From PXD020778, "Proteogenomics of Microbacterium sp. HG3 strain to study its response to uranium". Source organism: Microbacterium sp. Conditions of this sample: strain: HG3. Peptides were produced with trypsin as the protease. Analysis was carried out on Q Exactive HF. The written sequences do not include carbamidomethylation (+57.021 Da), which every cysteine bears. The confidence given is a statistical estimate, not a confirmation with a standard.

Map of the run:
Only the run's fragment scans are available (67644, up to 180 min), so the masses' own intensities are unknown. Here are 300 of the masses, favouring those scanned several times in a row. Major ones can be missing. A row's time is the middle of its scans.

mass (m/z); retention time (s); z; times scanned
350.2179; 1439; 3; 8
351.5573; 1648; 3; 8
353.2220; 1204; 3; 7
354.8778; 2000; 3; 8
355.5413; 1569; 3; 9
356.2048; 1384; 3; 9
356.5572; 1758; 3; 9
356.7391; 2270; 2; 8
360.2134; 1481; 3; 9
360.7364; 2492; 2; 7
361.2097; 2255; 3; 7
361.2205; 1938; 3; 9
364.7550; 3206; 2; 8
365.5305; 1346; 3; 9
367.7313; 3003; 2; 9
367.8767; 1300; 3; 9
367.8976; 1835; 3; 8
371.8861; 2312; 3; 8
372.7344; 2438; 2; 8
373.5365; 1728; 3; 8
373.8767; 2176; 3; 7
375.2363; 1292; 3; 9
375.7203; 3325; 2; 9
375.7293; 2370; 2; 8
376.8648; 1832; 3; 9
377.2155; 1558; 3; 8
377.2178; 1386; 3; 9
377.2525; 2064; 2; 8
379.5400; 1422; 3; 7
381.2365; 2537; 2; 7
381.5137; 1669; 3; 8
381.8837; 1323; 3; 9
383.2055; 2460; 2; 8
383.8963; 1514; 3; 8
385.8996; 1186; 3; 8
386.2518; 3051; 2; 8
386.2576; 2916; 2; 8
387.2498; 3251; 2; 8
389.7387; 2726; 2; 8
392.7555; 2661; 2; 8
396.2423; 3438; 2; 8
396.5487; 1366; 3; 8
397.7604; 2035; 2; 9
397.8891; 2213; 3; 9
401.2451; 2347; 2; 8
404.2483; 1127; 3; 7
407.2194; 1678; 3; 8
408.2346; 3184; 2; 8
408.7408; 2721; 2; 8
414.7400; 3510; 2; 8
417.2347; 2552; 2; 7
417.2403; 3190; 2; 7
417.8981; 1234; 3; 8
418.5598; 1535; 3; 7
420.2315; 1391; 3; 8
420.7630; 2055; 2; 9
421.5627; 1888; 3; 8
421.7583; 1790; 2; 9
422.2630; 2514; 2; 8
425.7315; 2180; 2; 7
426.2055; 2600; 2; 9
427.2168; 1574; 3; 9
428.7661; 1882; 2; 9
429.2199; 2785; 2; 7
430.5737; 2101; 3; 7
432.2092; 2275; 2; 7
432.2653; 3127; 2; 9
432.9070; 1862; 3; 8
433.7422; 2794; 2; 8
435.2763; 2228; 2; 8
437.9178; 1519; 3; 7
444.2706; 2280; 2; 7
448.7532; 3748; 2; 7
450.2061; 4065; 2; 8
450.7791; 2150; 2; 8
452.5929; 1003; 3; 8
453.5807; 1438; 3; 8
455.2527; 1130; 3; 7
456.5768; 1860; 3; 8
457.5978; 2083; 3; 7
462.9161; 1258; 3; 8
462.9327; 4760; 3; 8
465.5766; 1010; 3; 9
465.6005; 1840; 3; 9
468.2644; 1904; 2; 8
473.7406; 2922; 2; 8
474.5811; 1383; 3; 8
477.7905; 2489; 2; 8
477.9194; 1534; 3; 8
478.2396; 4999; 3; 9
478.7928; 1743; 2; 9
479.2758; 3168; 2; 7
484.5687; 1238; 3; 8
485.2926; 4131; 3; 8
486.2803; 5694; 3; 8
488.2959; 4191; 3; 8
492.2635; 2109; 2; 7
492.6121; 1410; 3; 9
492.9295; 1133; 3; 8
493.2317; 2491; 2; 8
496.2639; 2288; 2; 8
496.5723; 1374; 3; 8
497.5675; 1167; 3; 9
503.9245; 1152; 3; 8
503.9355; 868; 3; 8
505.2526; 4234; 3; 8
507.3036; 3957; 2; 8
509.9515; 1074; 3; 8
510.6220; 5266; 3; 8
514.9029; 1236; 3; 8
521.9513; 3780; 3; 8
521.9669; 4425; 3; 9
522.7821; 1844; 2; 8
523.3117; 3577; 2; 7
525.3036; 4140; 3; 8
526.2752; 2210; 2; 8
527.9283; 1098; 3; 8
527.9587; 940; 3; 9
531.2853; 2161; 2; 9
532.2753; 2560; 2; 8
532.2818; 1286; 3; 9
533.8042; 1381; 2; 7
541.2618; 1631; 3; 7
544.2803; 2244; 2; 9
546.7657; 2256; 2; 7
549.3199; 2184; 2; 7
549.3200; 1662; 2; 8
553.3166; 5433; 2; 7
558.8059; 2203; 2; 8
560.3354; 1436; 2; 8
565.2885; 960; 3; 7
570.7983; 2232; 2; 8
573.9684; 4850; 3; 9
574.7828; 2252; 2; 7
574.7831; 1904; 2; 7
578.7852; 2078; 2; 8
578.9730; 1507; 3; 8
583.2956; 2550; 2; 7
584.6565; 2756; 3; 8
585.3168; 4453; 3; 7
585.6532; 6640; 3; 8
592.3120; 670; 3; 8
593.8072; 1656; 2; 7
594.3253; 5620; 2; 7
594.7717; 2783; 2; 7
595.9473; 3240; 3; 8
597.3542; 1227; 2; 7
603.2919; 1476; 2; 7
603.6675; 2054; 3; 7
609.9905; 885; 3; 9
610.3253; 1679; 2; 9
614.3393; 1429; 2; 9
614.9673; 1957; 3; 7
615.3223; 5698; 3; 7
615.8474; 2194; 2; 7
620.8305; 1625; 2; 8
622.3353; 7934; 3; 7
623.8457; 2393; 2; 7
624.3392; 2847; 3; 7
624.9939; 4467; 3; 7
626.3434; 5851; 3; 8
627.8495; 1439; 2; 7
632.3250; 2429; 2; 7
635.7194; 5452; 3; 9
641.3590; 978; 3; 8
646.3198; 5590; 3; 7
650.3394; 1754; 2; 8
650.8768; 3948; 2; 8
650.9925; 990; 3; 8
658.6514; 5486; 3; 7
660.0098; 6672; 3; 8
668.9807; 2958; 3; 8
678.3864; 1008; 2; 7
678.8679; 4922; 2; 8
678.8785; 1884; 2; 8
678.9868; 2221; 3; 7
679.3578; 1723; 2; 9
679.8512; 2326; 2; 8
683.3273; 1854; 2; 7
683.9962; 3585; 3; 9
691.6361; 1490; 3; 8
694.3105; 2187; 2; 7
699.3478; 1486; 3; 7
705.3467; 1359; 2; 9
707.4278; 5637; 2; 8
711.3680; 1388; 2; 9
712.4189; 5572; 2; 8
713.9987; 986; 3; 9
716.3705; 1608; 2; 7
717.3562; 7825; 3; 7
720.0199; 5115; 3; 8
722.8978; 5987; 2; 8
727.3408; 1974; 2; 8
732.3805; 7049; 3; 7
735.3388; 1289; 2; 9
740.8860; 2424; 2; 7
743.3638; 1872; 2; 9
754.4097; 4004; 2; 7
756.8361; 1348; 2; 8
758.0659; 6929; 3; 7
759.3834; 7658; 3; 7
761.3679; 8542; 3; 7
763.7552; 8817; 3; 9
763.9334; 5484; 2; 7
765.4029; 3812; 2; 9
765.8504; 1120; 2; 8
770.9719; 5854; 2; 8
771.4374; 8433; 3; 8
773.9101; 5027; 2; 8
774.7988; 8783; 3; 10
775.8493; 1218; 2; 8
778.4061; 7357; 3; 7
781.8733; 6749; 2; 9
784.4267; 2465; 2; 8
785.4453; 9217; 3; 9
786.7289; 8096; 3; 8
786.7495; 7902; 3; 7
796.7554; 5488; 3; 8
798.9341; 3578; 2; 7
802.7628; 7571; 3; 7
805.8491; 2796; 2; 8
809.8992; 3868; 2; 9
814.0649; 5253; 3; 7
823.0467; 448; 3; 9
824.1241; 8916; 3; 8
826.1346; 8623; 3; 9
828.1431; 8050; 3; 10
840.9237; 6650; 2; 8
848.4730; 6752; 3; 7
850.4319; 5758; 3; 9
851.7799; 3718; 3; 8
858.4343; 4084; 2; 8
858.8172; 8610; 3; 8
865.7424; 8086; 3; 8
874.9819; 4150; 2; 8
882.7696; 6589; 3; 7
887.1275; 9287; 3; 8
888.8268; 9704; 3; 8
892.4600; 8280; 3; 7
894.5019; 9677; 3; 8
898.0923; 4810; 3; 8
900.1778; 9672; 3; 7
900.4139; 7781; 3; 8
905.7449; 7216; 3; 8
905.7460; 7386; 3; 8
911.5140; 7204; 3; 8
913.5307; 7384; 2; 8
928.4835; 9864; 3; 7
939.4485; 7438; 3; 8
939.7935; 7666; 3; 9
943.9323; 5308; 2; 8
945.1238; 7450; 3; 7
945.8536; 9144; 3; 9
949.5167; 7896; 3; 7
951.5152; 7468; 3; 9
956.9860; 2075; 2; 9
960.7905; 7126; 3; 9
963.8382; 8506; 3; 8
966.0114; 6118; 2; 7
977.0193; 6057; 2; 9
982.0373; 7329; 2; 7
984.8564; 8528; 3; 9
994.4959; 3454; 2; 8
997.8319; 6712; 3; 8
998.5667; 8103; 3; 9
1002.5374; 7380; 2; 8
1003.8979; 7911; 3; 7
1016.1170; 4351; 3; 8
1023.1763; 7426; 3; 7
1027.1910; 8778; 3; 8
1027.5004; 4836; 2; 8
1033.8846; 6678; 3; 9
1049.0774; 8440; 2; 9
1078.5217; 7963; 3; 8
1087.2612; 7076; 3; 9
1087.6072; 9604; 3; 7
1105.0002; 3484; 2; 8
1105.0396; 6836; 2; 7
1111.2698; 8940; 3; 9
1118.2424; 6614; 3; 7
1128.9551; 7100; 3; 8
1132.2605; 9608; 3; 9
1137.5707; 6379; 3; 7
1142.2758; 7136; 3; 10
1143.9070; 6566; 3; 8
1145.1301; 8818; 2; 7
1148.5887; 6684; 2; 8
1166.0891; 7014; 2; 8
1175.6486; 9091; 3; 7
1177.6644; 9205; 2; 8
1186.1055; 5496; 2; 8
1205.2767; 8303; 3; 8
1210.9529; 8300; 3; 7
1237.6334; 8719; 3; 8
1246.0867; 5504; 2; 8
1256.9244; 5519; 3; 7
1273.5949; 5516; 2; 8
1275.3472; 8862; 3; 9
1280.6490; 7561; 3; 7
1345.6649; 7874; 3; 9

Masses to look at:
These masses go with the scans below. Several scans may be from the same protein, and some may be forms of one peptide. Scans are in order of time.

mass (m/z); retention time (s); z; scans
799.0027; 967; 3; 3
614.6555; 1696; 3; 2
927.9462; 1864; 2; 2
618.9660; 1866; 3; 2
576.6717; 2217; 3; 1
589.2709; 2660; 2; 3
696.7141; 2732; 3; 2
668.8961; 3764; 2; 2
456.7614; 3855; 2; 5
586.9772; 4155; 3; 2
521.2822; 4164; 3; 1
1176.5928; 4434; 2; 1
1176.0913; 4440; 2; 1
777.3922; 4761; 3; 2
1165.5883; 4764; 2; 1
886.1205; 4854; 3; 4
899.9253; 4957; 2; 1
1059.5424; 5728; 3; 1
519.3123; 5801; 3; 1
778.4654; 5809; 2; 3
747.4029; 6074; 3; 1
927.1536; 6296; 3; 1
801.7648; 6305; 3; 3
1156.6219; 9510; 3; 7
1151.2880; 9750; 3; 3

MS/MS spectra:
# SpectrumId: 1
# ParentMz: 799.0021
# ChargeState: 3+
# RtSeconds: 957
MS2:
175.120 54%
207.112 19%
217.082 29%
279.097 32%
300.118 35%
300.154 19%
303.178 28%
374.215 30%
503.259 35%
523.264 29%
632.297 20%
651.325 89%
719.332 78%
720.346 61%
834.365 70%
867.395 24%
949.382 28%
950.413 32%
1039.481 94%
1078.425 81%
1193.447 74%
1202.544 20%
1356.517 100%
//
Annotated peaks: 175.120: y1 +R; 303.178: y2 +Q; 374.215: y3 +A; 503.259: y4 +E; 632.297: y5 +E; 719.332: y6 +S; 834.365: y7 +D; 949.382: y8 +D; 1078.425: y9 +E; 1193.447: y10 +D; 1356.517: y11 +Y; 523.264: b6; 651.325: b7 +Q; 867.395: b9 +SE; 1039.481: b11 +TA; 1202.544: b12 +Y; 720.346: b8-H2O; 217.082: int(SE); 279.097: int(YD)
Candidates, best first:
1. HGISGAQSETAYDEDDSEEAQR	99%

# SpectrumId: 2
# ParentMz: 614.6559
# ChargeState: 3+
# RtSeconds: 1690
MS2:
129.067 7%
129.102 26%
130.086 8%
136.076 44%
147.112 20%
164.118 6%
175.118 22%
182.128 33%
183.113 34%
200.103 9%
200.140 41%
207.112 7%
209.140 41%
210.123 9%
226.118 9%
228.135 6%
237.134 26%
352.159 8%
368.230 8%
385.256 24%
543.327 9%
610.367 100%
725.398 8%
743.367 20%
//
Annotated peaks: 175.118: y1 +R; 385.256: y3 +PL; 610.367: y5 +PQ; 725.398: y6 +D; 228.135: b2 +QV; 368.230: y3-NH3; 210.123: b2-H2O; 200.140: a2; 226.118: int(PQ); 136.076: immonium Y
Candidates, best first:
1. QVAYNKENGIDPQPLR	90%

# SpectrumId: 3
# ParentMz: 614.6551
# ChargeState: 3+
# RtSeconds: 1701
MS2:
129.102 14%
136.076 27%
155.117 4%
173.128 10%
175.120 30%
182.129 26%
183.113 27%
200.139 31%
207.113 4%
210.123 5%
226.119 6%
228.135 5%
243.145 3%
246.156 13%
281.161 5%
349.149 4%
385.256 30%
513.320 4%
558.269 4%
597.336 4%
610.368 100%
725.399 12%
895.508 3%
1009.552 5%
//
The same precursor as scan 2 and at about the same time. Shared peaks include scan 2's b2, y1, y3, y5 and y6.
Annotated peaks: 175.120: y1 +R; 385.256: y3 +PL; 513.320: y4 +Q; 610.368: y5 +P; 725.399: y6 +D; 895.508: y8 +GI; 1009.552: y9 +N; 228.135: b2 +QV; 210.123: b2-H2O; 281.161: b3-H2O; 558.269: b5-H2O; 200.139: a2; 226.119: int(PQ); 243.145: int(NK); 136.076: immonium Y
Candidates, best first:
1. QVAYNKENGIDPQPLR	99%

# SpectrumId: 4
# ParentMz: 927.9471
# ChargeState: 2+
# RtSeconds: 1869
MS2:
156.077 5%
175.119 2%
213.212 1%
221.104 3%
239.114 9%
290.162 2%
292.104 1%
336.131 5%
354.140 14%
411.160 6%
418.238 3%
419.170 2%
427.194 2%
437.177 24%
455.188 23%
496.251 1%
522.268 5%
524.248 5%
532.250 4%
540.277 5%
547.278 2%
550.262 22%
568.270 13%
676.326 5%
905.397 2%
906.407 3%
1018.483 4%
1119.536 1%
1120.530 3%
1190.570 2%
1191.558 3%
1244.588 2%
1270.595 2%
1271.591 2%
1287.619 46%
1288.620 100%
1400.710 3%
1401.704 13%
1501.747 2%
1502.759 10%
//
Annotated peaks: 175.119: y1 +R; 418.238: y4 +ATA; 547.278: y5 +E; 676.326: y6 +E; 905.397: y8 +ND; 1018.483: y9 +I; 1119.536: y10 +T; 1190.570: y11 +A; 1287.619: y12 +P; 1400.710: y13 +L; 1501.747: y14 +T; 354.140: b3 +TDH; 455.188: b4 +T; 568.270: b5 +L; 1270.595: y12-NH3; 336.131: b3-H2O; 437.177: b4-H2O; 550.262: b5-H2O; 427.194: a4; 540.277: a5; 221.104: int(HT-H2O); 239.114: int(HT); 1271.591: y12-NH3 isotope
Candidates, best first:
1. TDHTLPATINDEEATAR	99%

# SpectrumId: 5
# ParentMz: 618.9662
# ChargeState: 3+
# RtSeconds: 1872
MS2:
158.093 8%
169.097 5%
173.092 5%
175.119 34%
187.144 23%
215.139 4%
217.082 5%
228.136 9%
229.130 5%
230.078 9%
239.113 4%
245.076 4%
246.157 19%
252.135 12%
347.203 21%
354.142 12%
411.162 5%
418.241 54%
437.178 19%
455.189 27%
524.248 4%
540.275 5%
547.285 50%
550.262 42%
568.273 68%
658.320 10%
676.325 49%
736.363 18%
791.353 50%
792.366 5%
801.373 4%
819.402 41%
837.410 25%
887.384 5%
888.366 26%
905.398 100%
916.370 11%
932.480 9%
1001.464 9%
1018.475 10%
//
Same neutral mass as scan 4, in a different charge state and at about the same time. The peaks in common include scan 4's b4, b5, y1, y4, y5, y6, y8 and y9.
Annotated peaks: 175.119: y1 +R; 246.157: y2 +A; 347.203: y3 +T; 418.241: y4 +A; 547.285: y5 +E; 676.325: y6 +E; 791.353: y7 +D; 905.398: y8 +N; 1018.475: y9 +I; 217.082: b2 +TD; 354.142: b3 +H; 455.189: b4 +T; 568.273: b5 +L; 736.363: b7 +PA; 837.410: b8 +T; 158.093: y1-NH3; 229.130: y2-NH3; 658.320: y6-H2O; 887.384: y8-H2O; 888.366: y8-NH3; 1001.464: y9-NH3; 437.178: b4-H2O; 550.262: b5-H2O; 819.402: b8-H2O; 932.480: b9-H2O; 540.275: a5; 169.097: int(PA); 173.092: int(AT); 187.144: int(TL-CO); 215.139: int(TL); 228.136: int(IN); 230.078: int(ND); 239.113: int(HT); 245.076: int(DE)
Candidates, best first:
1. TDHTLPATINDEEATAR	99%

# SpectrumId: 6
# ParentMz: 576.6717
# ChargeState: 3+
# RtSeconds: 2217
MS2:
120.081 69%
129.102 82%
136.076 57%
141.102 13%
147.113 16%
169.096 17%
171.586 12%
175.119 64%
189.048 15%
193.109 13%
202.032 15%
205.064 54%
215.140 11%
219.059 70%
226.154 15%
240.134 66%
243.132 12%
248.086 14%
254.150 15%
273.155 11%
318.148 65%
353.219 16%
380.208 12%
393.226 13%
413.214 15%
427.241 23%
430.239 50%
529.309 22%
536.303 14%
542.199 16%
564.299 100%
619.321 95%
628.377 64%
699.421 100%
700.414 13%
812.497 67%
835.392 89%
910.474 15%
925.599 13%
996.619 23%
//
Annotated peaks: 175.119: y1 +R; 430.239: y4 +PTG; 529.309: y5 +V; 628.377: y6 +V; 699.421: y7 +A; 812.497: y8 +L; 996.619: y10 +AL; 427.241: b5; 564.299: b6 +H; 413.214: y4-NH3; 536.303: a6; 240.134: int(PAA); 353.219: int(PAAL)
Candidates, best first:
1. RAAAGHPAALLAVVPTGR	99%

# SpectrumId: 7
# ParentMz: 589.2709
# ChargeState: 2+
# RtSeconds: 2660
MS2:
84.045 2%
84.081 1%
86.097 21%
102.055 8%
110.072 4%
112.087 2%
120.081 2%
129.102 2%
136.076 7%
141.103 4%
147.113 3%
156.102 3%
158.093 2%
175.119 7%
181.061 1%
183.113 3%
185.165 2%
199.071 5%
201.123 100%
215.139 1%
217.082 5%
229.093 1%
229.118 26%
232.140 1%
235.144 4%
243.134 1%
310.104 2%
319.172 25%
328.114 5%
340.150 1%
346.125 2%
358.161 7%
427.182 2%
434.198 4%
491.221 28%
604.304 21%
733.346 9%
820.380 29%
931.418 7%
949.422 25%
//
Annotated peaks: 175.119: y1 +R; 232.140: y2 +G; 319.172: y3 +S; 434.198: y4 +D; 491.221: y5 +G; 604.304: y6 +L; 733.346: y7 +E; 820.380: y8 +S; 949.422: y9 +E; 229.118: b2 +DI; 358.161: b3 +E; 158.093: y1-NH3; 931.418: y9-H2O; 340.150: b3-H2O; 427.182: b4-H2O; 201.123: a2; 199.071: int(ES-H2O); 215.139: int(IE-CO); 217.082: int(ES); 243.134: int(IE); 328.114: int(ESE-H2O); 346.125: int(ESE); 84.045: immonium E-H2O; 86.097: immonium L/I; 102.055: immonium E; 112.087: immonium R-NH3
Candidates, best first:
1. DIESELGDSGR	99%

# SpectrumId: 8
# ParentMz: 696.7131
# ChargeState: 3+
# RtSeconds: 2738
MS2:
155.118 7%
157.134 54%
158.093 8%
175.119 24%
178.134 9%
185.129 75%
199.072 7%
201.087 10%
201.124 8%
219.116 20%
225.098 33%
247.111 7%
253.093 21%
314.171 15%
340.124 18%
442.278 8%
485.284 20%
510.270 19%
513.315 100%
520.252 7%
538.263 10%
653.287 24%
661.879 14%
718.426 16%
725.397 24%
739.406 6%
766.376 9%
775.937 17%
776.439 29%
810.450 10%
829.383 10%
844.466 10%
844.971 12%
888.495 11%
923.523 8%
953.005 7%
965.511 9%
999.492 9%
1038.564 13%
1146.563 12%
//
Annotated peaks: 175.119: y1 +R; 442.278: y4 +PLG; 513.315: y5 +A; 725.397: y7 +PD; 661.879: y13^2; 718.426: y14^2 +I; 775.937: y15^2 +D; 844.466: y16^2 +H; 185.129: b2 +LA; 314.171: b3 +E; 538.263: b5 +SH; 653.287: b6 +D; 766.376: b7 +I; 158.093: y1-NH3; 965.511: y9-NH3; 520.252: b5-H2O; 157.134: a2; 510.270: a5; 201.087: int(AE); 201.124: int(VT); 225.098: int(SH); 253.093: int(HD); 340.124: int(SHD); 776.439: y15^2 isotope; 844.971: y16^2 isotope
Candidates, best first:
1. LAESHDIAAVVTRPDAPLGR	99%

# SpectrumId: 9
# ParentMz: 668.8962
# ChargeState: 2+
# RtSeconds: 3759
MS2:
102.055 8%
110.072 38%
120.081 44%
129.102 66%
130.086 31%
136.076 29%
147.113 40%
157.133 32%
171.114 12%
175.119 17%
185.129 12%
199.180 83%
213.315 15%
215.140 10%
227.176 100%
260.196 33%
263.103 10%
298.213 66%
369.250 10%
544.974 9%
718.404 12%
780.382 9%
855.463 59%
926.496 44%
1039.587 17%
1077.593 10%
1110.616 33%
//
Annotated peaks: 147.113: y1 +K; 260.196: y2 +L; 718.404: y6; 855.463: y7 +H; 926.496: y8 +A; 1039.587: y9 +I; 1110.616: y10 +A; 227.176: b2 +LL; 298.213: b3 +A; 1077.593: b10; 129.102: y1-H2O; 130.086: y1-NH3; 199.180: a2; 157.133: int(LA-CO); 185.129: int(LA); 369.250: int(LAIA); 102.055: immonium E; 110.072: immonium H
Candidates, best first:
1. LLAIAHSLEELK	99%
Source protein: Thymidine kinase (MLI01_04910, A0A4Y4B1W7, Microbacterium maritypicum)

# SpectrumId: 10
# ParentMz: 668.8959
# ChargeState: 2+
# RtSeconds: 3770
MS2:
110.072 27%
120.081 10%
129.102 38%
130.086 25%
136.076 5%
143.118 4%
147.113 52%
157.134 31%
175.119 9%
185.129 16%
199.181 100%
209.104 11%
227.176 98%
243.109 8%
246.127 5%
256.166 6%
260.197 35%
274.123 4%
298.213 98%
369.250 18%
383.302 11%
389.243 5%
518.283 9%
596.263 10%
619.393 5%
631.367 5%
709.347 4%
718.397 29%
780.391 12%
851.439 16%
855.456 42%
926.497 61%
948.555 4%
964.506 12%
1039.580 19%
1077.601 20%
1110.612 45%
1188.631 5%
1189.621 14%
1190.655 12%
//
The same precursor as scan 9 and at about the same time. The peaks in common include that scan's b10, y1, y2, y6, y7, y8, y9 and y10.
Annotated peaks: 147.113: y1 +K; 260.197: y2 +L; 389.243: y3 +E; 518.283: y4 +E; 631.367: y5 +L; 718.397: y6 +S; 855.456: y7 +H; 926.497: y8 +A; 1039.580: y9 +I; 1110.612: y10 +A; 227.176: b2 +LL; 298.213: b3 +A; 619.393: b6 +IAH; 948.555: b9 +SLE; 1077.601: b10 +E; 129.102: y1-H2O; 130.086: y1-NH3; 199.181: a2; 157.134: int(LA-CO); 185.129: int(LA); 209.104: int(AH); 256.166: int(AIA); 369.250: int(LAIA); 110.072: immonium H
Candidates, best first:
1. LLAIAHSLEELK	99%
Source protein: Thymidine kinase (MLI01_04910, A0A4Y4B1W7, Microbacterium maritypicum)

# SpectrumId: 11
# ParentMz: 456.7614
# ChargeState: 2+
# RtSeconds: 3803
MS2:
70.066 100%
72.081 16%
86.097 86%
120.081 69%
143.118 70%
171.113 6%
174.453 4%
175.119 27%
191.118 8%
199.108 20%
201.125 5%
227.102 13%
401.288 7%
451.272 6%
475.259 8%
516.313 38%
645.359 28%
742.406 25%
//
Annotated peaks: 175.119: y1 +R; 401.288: y3 +LL; 516.313: y4 +D; 645.359: y5 +E; 742.406: y6 +P; 171.113: b2 +GL; 143.118: a2; 199.108: int(PE-CO); 227.102: int(PE); 70.066: immonium P; 86.097: immonium L/I
Candidates, best first:
1. GLPEDLLR	99%

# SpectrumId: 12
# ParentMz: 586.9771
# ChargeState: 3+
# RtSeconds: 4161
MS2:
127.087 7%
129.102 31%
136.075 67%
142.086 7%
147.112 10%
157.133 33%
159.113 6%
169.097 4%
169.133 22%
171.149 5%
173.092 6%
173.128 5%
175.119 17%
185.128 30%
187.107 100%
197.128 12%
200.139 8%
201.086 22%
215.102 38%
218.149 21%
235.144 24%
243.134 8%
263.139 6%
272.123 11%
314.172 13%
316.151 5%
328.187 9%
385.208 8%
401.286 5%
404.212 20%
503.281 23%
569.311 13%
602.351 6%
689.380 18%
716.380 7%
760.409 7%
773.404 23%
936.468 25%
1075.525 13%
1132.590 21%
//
Annotated peaks: 175.119: y1 +R; 569.311: y5; 716.380: y6 +F; 773.404: y7 +G; 936.468: y8 +Y; 1132.590: y10 +PV; 185.128: b2 +LA; 314.172: b3 +E; 385.208: b4 +A; 157.133: a2; 272.123: int(AEA); 136.075: immonium Y
Candidates, best first:
1. LAEALEPVYGFGSLHR	99%
Looks chimeric with: DVLGTAKDEAASVVGEAK/3 at m/z 587.31, with 147.112: y1; 215.102: b2; 218.149: y2; 328.187: b3; 404.212: y4; 503.281: y5; 602.351: y6; 689.380: y7; 1075.525: y11

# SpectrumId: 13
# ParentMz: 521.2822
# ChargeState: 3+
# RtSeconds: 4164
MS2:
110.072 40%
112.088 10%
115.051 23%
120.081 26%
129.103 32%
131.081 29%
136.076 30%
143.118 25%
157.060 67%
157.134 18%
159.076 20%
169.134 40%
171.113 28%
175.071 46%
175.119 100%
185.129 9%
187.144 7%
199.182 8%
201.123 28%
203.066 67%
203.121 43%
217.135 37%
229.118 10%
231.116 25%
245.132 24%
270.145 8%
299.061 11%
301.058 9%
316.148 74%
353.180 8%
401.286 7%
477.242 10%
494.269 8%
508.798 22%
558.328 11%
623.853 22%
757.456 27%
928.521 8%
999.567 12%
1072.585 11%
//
Annotated peaks: 175.119: y1 +R; 508.798: y9^2; 558.328: y10^2 +V; 623.853: y11^2 +M; 203.066: b2 +SD; 316.148: b3 +L; 928.521: y8-NH3; 999.567: y9-NH3; 175.071: a2; 112.088: immonium R-NH3
Candidates, best first:
1. SDLMVASALTELRR	90%

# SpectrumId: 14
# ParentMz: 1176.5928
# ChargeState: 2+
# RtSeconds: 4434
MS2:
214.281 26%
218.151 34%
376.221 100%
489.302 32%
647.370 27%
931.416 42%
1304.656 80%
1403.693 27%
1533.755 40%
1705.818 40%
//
Annotated peaks: 218.151: y2 +AK; 376.221: y4 +GT; 489.302: y5 +L; 647.370: y7 +SA; 931.416: b8; 1304.656: b11 +LFI
Candidates, best first:
1. TNDVERSELFIVEGDSALGTAK at M+1	55%
2. TNEVDRSELFIVEGDSALGTAK at M+1	30%
Another sequence also explains some of the peaks.

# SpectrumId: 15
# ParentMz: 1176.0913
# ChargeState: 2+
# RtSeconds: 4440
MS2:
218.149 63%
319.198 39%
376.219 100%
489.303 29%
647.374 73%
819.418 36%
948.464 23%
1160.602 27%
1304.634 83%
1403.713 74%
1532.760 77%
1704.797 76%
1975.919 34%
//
Annotated peaks: 218.149: y2 +AK; 319.198: y3 +T; 376.219: y4 +G; 489.303: y5 +L; 647.374: y7 +SA; 819.418: y9 +GD; 948.464: y10 +E; 1160.602: y12 +IV; 1304.634: b11; 1403.713: b12 +V; 1532.760: b13 +E; 1704.797: b15 +GD
Candidates, best first:
1. TNEVDRSELFIVEGDSALGTAK	45%
2. TNDVERSELFIVEGDSALGTAK	45%
Another sequence also explains some of the peaks.

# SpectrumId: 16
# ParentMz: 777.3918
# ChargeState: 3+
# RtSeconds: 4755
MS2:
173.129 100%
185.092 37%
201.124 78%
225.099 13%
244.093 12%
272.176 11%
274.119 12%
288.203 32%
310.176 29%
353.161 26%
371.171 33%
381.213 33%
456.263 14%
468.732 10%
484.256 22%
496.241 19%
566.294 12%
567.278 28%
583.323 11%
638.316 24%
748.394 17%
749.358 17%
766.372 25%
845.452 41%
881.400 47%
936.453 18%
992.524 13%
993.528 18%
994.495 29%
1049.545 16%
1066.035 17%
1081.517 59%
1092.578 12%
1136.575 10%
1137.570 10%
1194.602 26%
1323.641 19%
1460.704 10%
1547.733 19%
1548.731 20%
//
Annotated peaks: 310.176: y2 +YK; 381.213: y3 +A; 496.241: y4 +D; 567.278: y5 +A; 638.316: y6 +A; 766.372: y7 +Q; 881.400: y8 +D; 1081.517: y10 +SL; 1194.602: y11 +I; 1323.641: y12 +E; 1460.704: y13 +H; 1547.733: y14 +S; 201.124: b2 +VT; 1136.575: b10; 173.129: a2; 185.092: int(PS); 225.099: int(SH); 244.093: int(DQ); 274.119: int(SW); 353.161: int(PSW-H2O); 371.171: int(PSW); 484.256: int(PSWI); 583.323: int(PSWIV); 1137.570: b10 isotope; 1548.731: y14 isotope
Candidates, best first:
1. VTPSWIVSHEISLDQAADAYK	99%

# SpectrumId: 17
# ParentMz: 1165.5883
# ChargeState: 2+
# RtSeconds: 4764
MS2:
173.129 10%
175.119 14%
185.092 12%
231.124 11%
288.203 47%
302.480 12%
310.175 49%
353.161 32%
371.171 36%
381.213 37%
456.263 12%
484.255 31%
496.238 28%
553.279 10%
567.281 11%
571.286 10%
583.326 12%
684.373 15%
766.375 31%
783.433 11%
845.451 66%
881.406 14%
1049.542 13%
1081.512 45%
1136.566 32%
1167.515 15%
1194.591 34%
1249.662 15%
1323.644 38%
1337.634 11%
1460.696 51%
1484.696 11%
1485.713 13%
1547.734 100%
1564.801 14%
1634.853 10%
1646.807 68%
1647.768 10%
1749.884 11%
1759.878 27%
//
Same neutral mass as scan 16, in a different charge state and at about the same time. Recurring here: that scan's y5, y7, y8, y10, y11, y12, y13 and y14.
Annotated peaks: 310.175: y2 +YK; 381.213: y3 +A; 496.238: y4 +D; 567.281: y5 +A; 766.375: y7 +QA; 881.406: y8 +D; 1081.512: y10 +SL; 1194.591: y11 +I; 1323.644: y12 +E; 1460.696: y13 +H; 1547.734: y14 +S; 1646.807: y15 +V; 1759.878: y16 +I; 571.286: b5; 684.373: b6 +I; 783.433: b7 +V; 1136.566: b10 +SHE; 1249.662: b11 +I; 1564.801: b14 +SLD; 553.279: b5-H2O; 173.129: a2; 185.092: int(PS); 353.161: int(PSW-H2O); 371.171: int(PSW); 484.255: int(PSWI); 583.326: int(PSWIV)
Candidates, best first:
1. VTPSWIVSHEISLDQAADAYK	99%

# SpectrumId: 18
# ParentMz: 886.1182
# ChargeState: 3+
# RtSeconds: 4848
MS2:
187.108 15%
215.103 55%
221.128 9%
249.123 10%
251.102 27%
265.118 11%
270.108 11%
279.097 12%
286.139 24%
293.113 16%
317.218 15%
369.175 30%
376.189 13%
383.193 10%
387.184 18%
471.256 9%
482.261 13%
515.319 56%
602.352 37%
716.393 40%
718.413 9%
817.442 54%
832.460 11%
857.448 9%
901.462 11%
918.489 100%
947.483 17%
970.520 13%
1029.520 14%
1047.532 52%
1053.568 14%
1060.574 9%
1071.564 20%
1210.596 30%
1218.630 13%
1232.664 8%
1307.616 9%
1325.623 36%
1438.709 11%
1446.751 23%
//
Annotated peaks: 317.218: y3 +GLK; 515.319: y5 +PT; 602.352: y6 +S; 716.393: y7 +N; 817.442: y8 +T; 918.489: y9 +T; 1047.532: y10 +E; 1210.596: y11 +Y; 1325.623: y12 +D; 1438.709: y13 +L; 215.103: b2 +VD; 286.139: b3 +A; 387.184: b4 +T; 970.520: b9; 1071.564: b10 +T; 1218.630: b11 +F; 1446.751: b13 +LD; 901.462: y9-NH3; 1029.520: y10-H2O; 1307.616: y12-H2O; 369.175: b4-H2O; 482.261: b5-H2O; 187.108: a2; 221.128: int(TF-CO); 249.123: int(TF); 251.102: int(DY-CO); 265.118: int(YE-CO); 279.097: int(DY); 293.113: int(YE); 376.189: int(FLD); 471.256: int(INDK)
Candidates, best first:
1. VDATINDKLTFLDYETTNSPTGLK	99%
Source protein: Amino acid ABC transporter substrate-binding protein (F6W70_03280, A0AAD3ZYY4, Microbacterium maritypicum)

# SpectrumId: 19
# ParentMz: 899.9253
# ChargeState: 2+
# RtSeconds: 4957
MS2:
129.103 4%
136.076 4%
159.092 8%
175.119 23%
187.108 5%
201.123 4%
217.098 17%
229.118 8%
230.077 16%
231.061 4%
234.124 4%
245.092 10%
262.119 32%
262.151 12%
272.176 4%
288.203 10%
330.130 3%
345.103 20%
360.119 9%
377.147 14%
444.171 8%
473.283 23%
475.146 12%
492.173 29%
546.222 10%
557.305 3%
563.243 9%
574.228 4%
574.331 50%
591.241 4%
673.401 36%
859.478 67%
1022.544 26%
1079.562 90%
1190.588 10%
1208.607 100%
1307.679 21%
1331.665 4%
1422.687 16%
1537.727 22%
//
Annotated peaks: 175.119: y1 +R; 288.203: y2 +L; 473.283: y4 +GQ; 574.331: y5 +T; 673.401: y6 +V; 859.478: y7 +W; 1022.544: y8 +Y; 1079.562: y9 +G; 1208.607: y10 +E; 1307.679: y11 +V; 1537.727: y13 +DD; 262.119: b2 +FN; 377.147: b3 +D; 492.173: b4 +D; 591.241: b5 +V; 557.305: y5-NH3; 1190.588: y10-H2O; 245.092: b2-NH3; 360.119: b3-NH3; 475.146: b4-NH3; 234.124: a2; 563.243: a5; 201.123: int(VT); 229.118: int(VE); 230.077: int(ND); 231.061: int(DD); 330.130: int(DDV); 345.103: int(NDD); 444.171: int(NDDV); 136.076: immonium Y; 159.092: immonium W
Candidates, best first:
1. FNDDVEGYWVTGQLR	99%
Source protein: SURF1-like protein (DC432_09690, A0A2T7WHF2, Microbacterium testaceum)

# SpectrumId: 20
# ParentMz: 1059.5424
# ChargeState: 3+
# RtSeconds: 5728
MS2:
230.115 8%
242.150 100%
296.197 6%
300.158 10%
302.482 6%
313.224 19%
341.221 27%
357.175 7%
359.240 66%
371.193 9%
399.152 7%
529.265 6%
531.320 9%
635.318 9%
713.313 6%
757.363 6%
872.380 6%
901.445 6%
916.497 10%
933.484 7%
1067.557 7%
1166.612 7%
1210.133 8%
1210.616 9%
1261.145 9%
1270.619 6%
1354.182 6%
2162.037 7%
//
Annotated peaks: 359.240: y3 +ALR; 916.497: y9; 1166.612: y26^2; 1210.133: y27^2 +S; 242.150: b3 +AVA; 341.221: b4 +V; 757.363: b8; 635.318: y13-NH3^2; 313.224: a4; 230.115: int(AAS); 300.158: int(AVE); 371.193: int(VGVD)
Candidates, best first:
1. AVAVEDATSGAASAAAAGFATVVGVDRGTGADALR at M+1	60%

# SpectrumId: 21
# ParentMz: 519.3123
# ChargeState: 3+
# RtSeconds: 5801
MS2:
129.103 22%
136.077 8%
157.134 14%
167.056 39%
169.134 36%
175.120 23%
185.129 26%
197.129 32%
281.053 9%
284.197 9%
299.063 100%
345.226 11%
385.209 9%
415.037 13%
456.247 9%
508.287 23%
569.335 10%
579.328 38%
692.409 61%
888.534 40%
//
Annotated peaks: 175.120: y1 +R; 345.226: y3 +GI; 508.287: y4 +Y; 579.328: y5 +A; 692.409: y6 +I; 888.534: y8 +PV; 185.129: b2 +IA; 284.197: b3 +V; 157.134: a2; 169.134: int(PV-CO); 197.129: int(PV); 385.209: int(AVVD); 136.077: immonium Y
Candidates, best first:
1. IAVVDGIPVIAYGIR	99%
Source protein: Thymidine kinase (MLI01_04910, A0A4Y4B1W7, Microbacterium maritypicum)

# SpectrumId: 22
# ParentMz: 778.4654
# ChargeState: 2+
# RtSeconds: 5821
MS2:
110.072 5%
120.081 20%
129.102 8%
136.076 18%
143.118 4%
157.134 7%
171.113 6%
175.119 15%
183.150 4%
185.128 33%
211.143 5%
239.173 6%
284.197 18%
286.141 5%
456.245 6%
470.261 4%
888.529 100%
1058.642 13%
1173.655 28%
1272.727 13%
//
Same neutral mass as scan 21, in a different charge state and at about the same time. Shared peaks include that scan's b2, b3, y1 and y8.
Annotated peaks: 175.119: y1 +R; 888.529: y8; 1058.642: y10 +GI; 1173.655: y11 +D; 1272.727: y12 +V; 185.128: b2 +IA; 284.197: b3 +V; 157.134: a2; 143.118: int(AV-CO); 171.113: int(AV); 183.150: int(IP-CO); 211.143: int(IP); 286.141: int(DGI); 136.076: immonium Y
Candidates, best first:
1. IAVVDGIPVIAYGIR	90%
Source protein: Thymidine kinase (MLI01_04910, A0A4Y4B1W7, Microbacterium maritypicum)

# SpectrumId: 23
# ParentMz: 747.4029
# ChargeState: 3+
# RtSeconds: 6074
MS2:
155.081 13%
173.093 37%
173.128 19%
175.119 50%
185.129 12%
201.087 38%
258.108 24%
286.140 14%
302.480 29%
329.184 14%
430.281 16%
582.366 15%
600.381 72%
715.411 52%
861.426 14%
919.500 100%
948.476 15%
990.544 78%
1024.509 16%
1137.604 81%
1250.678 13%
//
Annotated peaks: 175.119: y1 +R; 430.281: y4 +LAA; 600.381: y6 +GI; 715.411: y7 +D; 919.500: y9 +GF; 990.544: y10 +A; 201.087: b2 +AE; 258.108: b3 +G; 1024.509: b10; 1137.604: b11 +L; 1250.678: b12 +I; 173.093: a2; 185.129: int(IA); 286.140: int(EGV)
Candidates, best first:
1. AEGVEAPRDVLIAGFDGILAAR	90%

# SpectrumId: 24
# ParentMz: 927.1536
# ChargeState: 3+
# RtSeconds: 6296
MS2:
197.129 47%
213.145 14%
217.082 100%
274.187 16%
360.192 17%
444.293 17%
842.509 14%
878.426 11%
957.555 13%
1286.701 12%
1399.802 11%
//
Annotated peaks: 274.187: y2 +VR; 444.293: y4 +GI; 842.509: y8; 1286.701: y12; 217.082: b2 +SE; 197.129: int(PV); 360.192: int(PVY)
Candidates, best first:
1. SELPVYLAANPSHLETVDGVLEGIVR at M+1	90%

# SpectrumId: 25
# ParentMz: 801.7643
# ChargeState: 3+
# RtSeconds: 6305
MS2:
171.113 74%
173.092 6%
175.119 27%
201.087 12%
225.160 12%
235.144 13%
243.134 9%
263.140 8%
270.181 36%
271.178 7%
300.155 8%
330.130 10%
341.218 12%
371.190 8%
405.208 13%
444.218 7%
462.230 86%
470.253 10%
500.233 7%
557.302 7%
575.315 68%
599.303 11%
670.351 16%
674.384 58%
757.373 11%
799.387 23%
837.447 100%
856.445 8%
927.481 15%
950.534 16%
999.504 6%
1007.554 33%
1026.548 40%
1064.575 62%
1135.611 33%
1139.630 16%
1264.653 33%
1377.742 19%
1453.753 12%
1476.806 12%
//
Annotated peaks: 175.119: y1 +R; 405.208: y3 +TE; 462.230: y4 +G; 575.315: y5 +L; 674.384: y6 +V; 837.447: y7 +Y; 950.534: y8 +L; 1007.554: y9 +G; 1064.575: y10 +G; 1135.611: y11 +A; 1264.653: y12 +E; 1377.742: y13 +I; 1476.806: y14 +V; 171.113: b2 +AV; 270.181: b3 +V; 341.218: b4 +A; 599.303: b6 +EE; 799.387: b8 +AE; 927.481: b9 +K; 1026.548: b10 +V; 1139.630: b11 +I; 1453.753: b15; 444.218: y4-H2O; 557.302: y5-H2O; 856.445: b17-H2O^2; 173.092: int(AE-CO); 201.087: int(AE); 235.144: int(YV-CO); 243.134: int(IE); 263.140: int(YV); 300.155: int(VAE); 330.130: int(AEE); 371.190: int(IEAG)
Candidates, best first:
1. AVVAEEAEKVIEAGGLYVLGTER	99%

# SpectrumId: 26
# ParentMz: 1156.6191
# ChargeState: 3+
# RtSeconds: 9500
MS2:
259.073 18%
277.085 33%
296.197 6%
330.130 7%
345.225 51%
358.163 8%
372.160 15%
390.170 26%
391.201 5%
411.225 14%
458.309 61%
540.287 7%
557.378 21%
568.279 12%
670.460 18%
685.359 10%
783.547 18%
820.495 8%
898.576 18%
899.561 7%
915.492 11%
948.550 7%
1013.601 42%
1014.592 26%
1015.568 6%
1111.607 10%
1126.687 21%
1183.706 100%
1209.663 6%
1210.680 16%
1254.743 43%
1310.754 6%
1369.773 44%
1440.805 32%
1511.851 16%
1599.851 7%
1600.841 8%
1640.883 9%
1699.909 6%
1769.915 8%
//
Annotated peaks: 345.225: y3 +IGR; 458.309: y4 +I; 557.378: y5 +V; 670.460: y6 +L; 783.547: y7 +I; 898.576: y8 +D; 1013.601: y9 +D; 1126.687: y10 +I; 1183.706: y11 +G; 1254.743: y12 +A; 1369.773: y13 +D; 1440.805: y14 +A; 1511.851: y15 +A; 1640.883: y16 +E; 1769.915: y17 +E; 277.085: b2 +EM(+15.99); 390.170: b3 +L; 685.359: b6 +PVV; 1209.663: b11; 1599.851: b14 +QYV; 259.073: b2-H2O; 372.160: b3-H2O; 568.279: b5-H2O; 296.197: int(PVV); 330.130: int(EEA); 358.163: int(VEE); 391.201: int(QYV); 411.225: int(PVVD)
Candidates, best first:
1. EM(+15.99)LPVVDKPAIQYVVEEAADAGIDDILVIIGR	99%

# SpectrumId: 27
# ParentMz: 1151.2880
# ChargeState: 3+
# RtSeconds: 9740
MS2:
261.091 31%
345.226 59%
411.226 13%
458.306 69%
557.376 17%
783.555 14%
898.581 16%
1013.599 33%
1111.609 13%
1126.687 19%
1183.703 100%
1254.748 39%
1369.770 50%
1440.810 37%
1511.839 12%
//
Against scan 26, this peptide measures about 15.99 Da lighter. Shared peaks include that scan's y8, y9, y10, y11, y12, y13, y14 and y15. Shifted by that mass: scan 26's b2 to 261.091.
Annotated peaks: 345.226: y3 +IGR; 458.306: y4 +I; 557.376: y5 +V; 783.555: y7 +IL; 898.581: y8 +D; 1013.599: y9 +D; 1126.687: y10 +I; 1183.703: y11 +G; 1254.748: y12 +A; 1369.770: y13 +D; 1440.810: y14 +A; 1511.839: y15 +A; 261.091: b2 +EM; 411.226: int(PVVD)
Candidates, best first:
1. EMLPVVDKPAIQYVVEEAADAGIDDILVIIGR	90%

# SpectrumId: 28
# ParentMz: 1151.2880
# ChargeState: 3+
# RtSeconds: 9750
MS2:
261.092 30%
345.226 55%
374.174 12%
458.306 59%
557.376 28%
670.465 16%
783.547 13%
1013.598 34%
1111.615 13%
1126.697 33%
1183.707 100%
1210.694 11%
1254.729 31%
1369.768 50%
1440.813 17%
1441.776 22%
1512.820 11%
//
The same precursor as scan 27 and at about the same time. The peaks in common include that scan's y5, y7, y9, y10, y11, y12, y13 and y14.
Annotated peaks: 345.226: y3 +IGR; 458.306: y4 +I; 557.376: y5 +V; 670.465: y6 +L; 783.547: y7 +I; 1013.598: y9 +DD; 1126.697: y10 +I; 1183.707: y11 +G; 1254.729: y12 +A; 1369.768: y13 +D; 1440.813: y14 +A; 1441.776: y27^2; 261.092: b2 +EM; 374.174: b3 +L
Candidates, best first:
1. EMLPVVDKPAIQYVVEEAADAGIDDILVIIGR	90%

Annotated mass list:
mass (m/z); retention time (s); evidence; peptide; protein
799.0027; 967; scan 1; HGISGAQSETAYDEDDSEEAQR; -
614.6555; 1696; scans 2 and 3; QVAYNKENGIDPQPLR; -
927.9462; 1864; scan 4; TDHTLPATINDEEATAR; -
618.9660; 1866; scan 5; TDHTLPATINDEEATAR; -
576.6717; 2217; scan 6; RAAAGHPAALLAVVPTGR; -
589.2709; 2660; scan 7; DIESELGDSGR; -
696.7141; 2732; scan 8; LAESHDIAAVVTRPDAPLGR; -
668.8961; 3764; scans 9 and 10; LLAIAHSLEELK; Thymidine kinase (A0A4Y4B1W7)
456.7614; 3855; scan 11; GLPEDLLR; -
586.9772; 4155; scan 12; LAEALEPVYGFGSLHR; -
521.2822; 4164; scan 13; SDLMVASALTELRR; -
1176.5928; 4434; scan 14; TNDVERSELFIVEGDSALGTAK at M+1 (uncertain); -
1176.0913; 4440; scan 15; TNEVDRSELFIVEGDSALGTAK (only a guess); -
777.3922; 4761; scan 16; VTPSWIVSHEISLDQAADAYK; -
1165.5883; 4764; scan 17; VTPSWIVSHEISLDQAADAYK; -
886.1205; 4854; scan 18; VDATINDKLTFLDYETTNSPTGLK; Amino acid ABC transporter substrate-binding protein (A0AAD3ZYY4)
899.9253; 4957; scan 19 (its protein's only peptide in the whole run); FNDDVEGYWVTGQLR; SURF1-like protein (A0A2T7WHF2) (rests on one peptide)
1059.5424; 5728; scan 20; AVAVEDATSGAASAAAAGFATVVGVDRGTGADALR at M+1 (uncertain); -
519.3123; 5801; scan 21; IAVVDGIPVIAYGIR; Thymidine kinase (A0A4Y4B1W7)
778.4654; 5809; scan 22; IAVVDGIPVIAYGIR; Thymidine kinase (A0A4Y4B1W7)
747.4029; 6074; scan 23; AEGVEAPRDVLIAGFDGILAAR; -
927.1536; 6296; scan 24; SELPVYLAANPSHLETVDGVLEGIVR at M+1; -
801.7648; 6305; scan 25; AVVAEEAEKVIEAGGLYVLGTER; -
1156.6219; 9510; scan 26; EM(+15.99)LPVVDKPAIQYVVEEAADAGIDDILVIIGR; -
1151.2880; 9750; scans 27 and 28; EMLPVVDKPAIQYVVEEAADAGIDDILVIIGR; -

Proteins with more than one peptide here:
- Scans 9, 10, 21 and 22: 2 peptides of Thymidine kinase (MLI01_04910, A0A4Y4B1W7, Microbacterium maritypicum). These scans cover residues 117-131 and 145-156 of its 217 residues.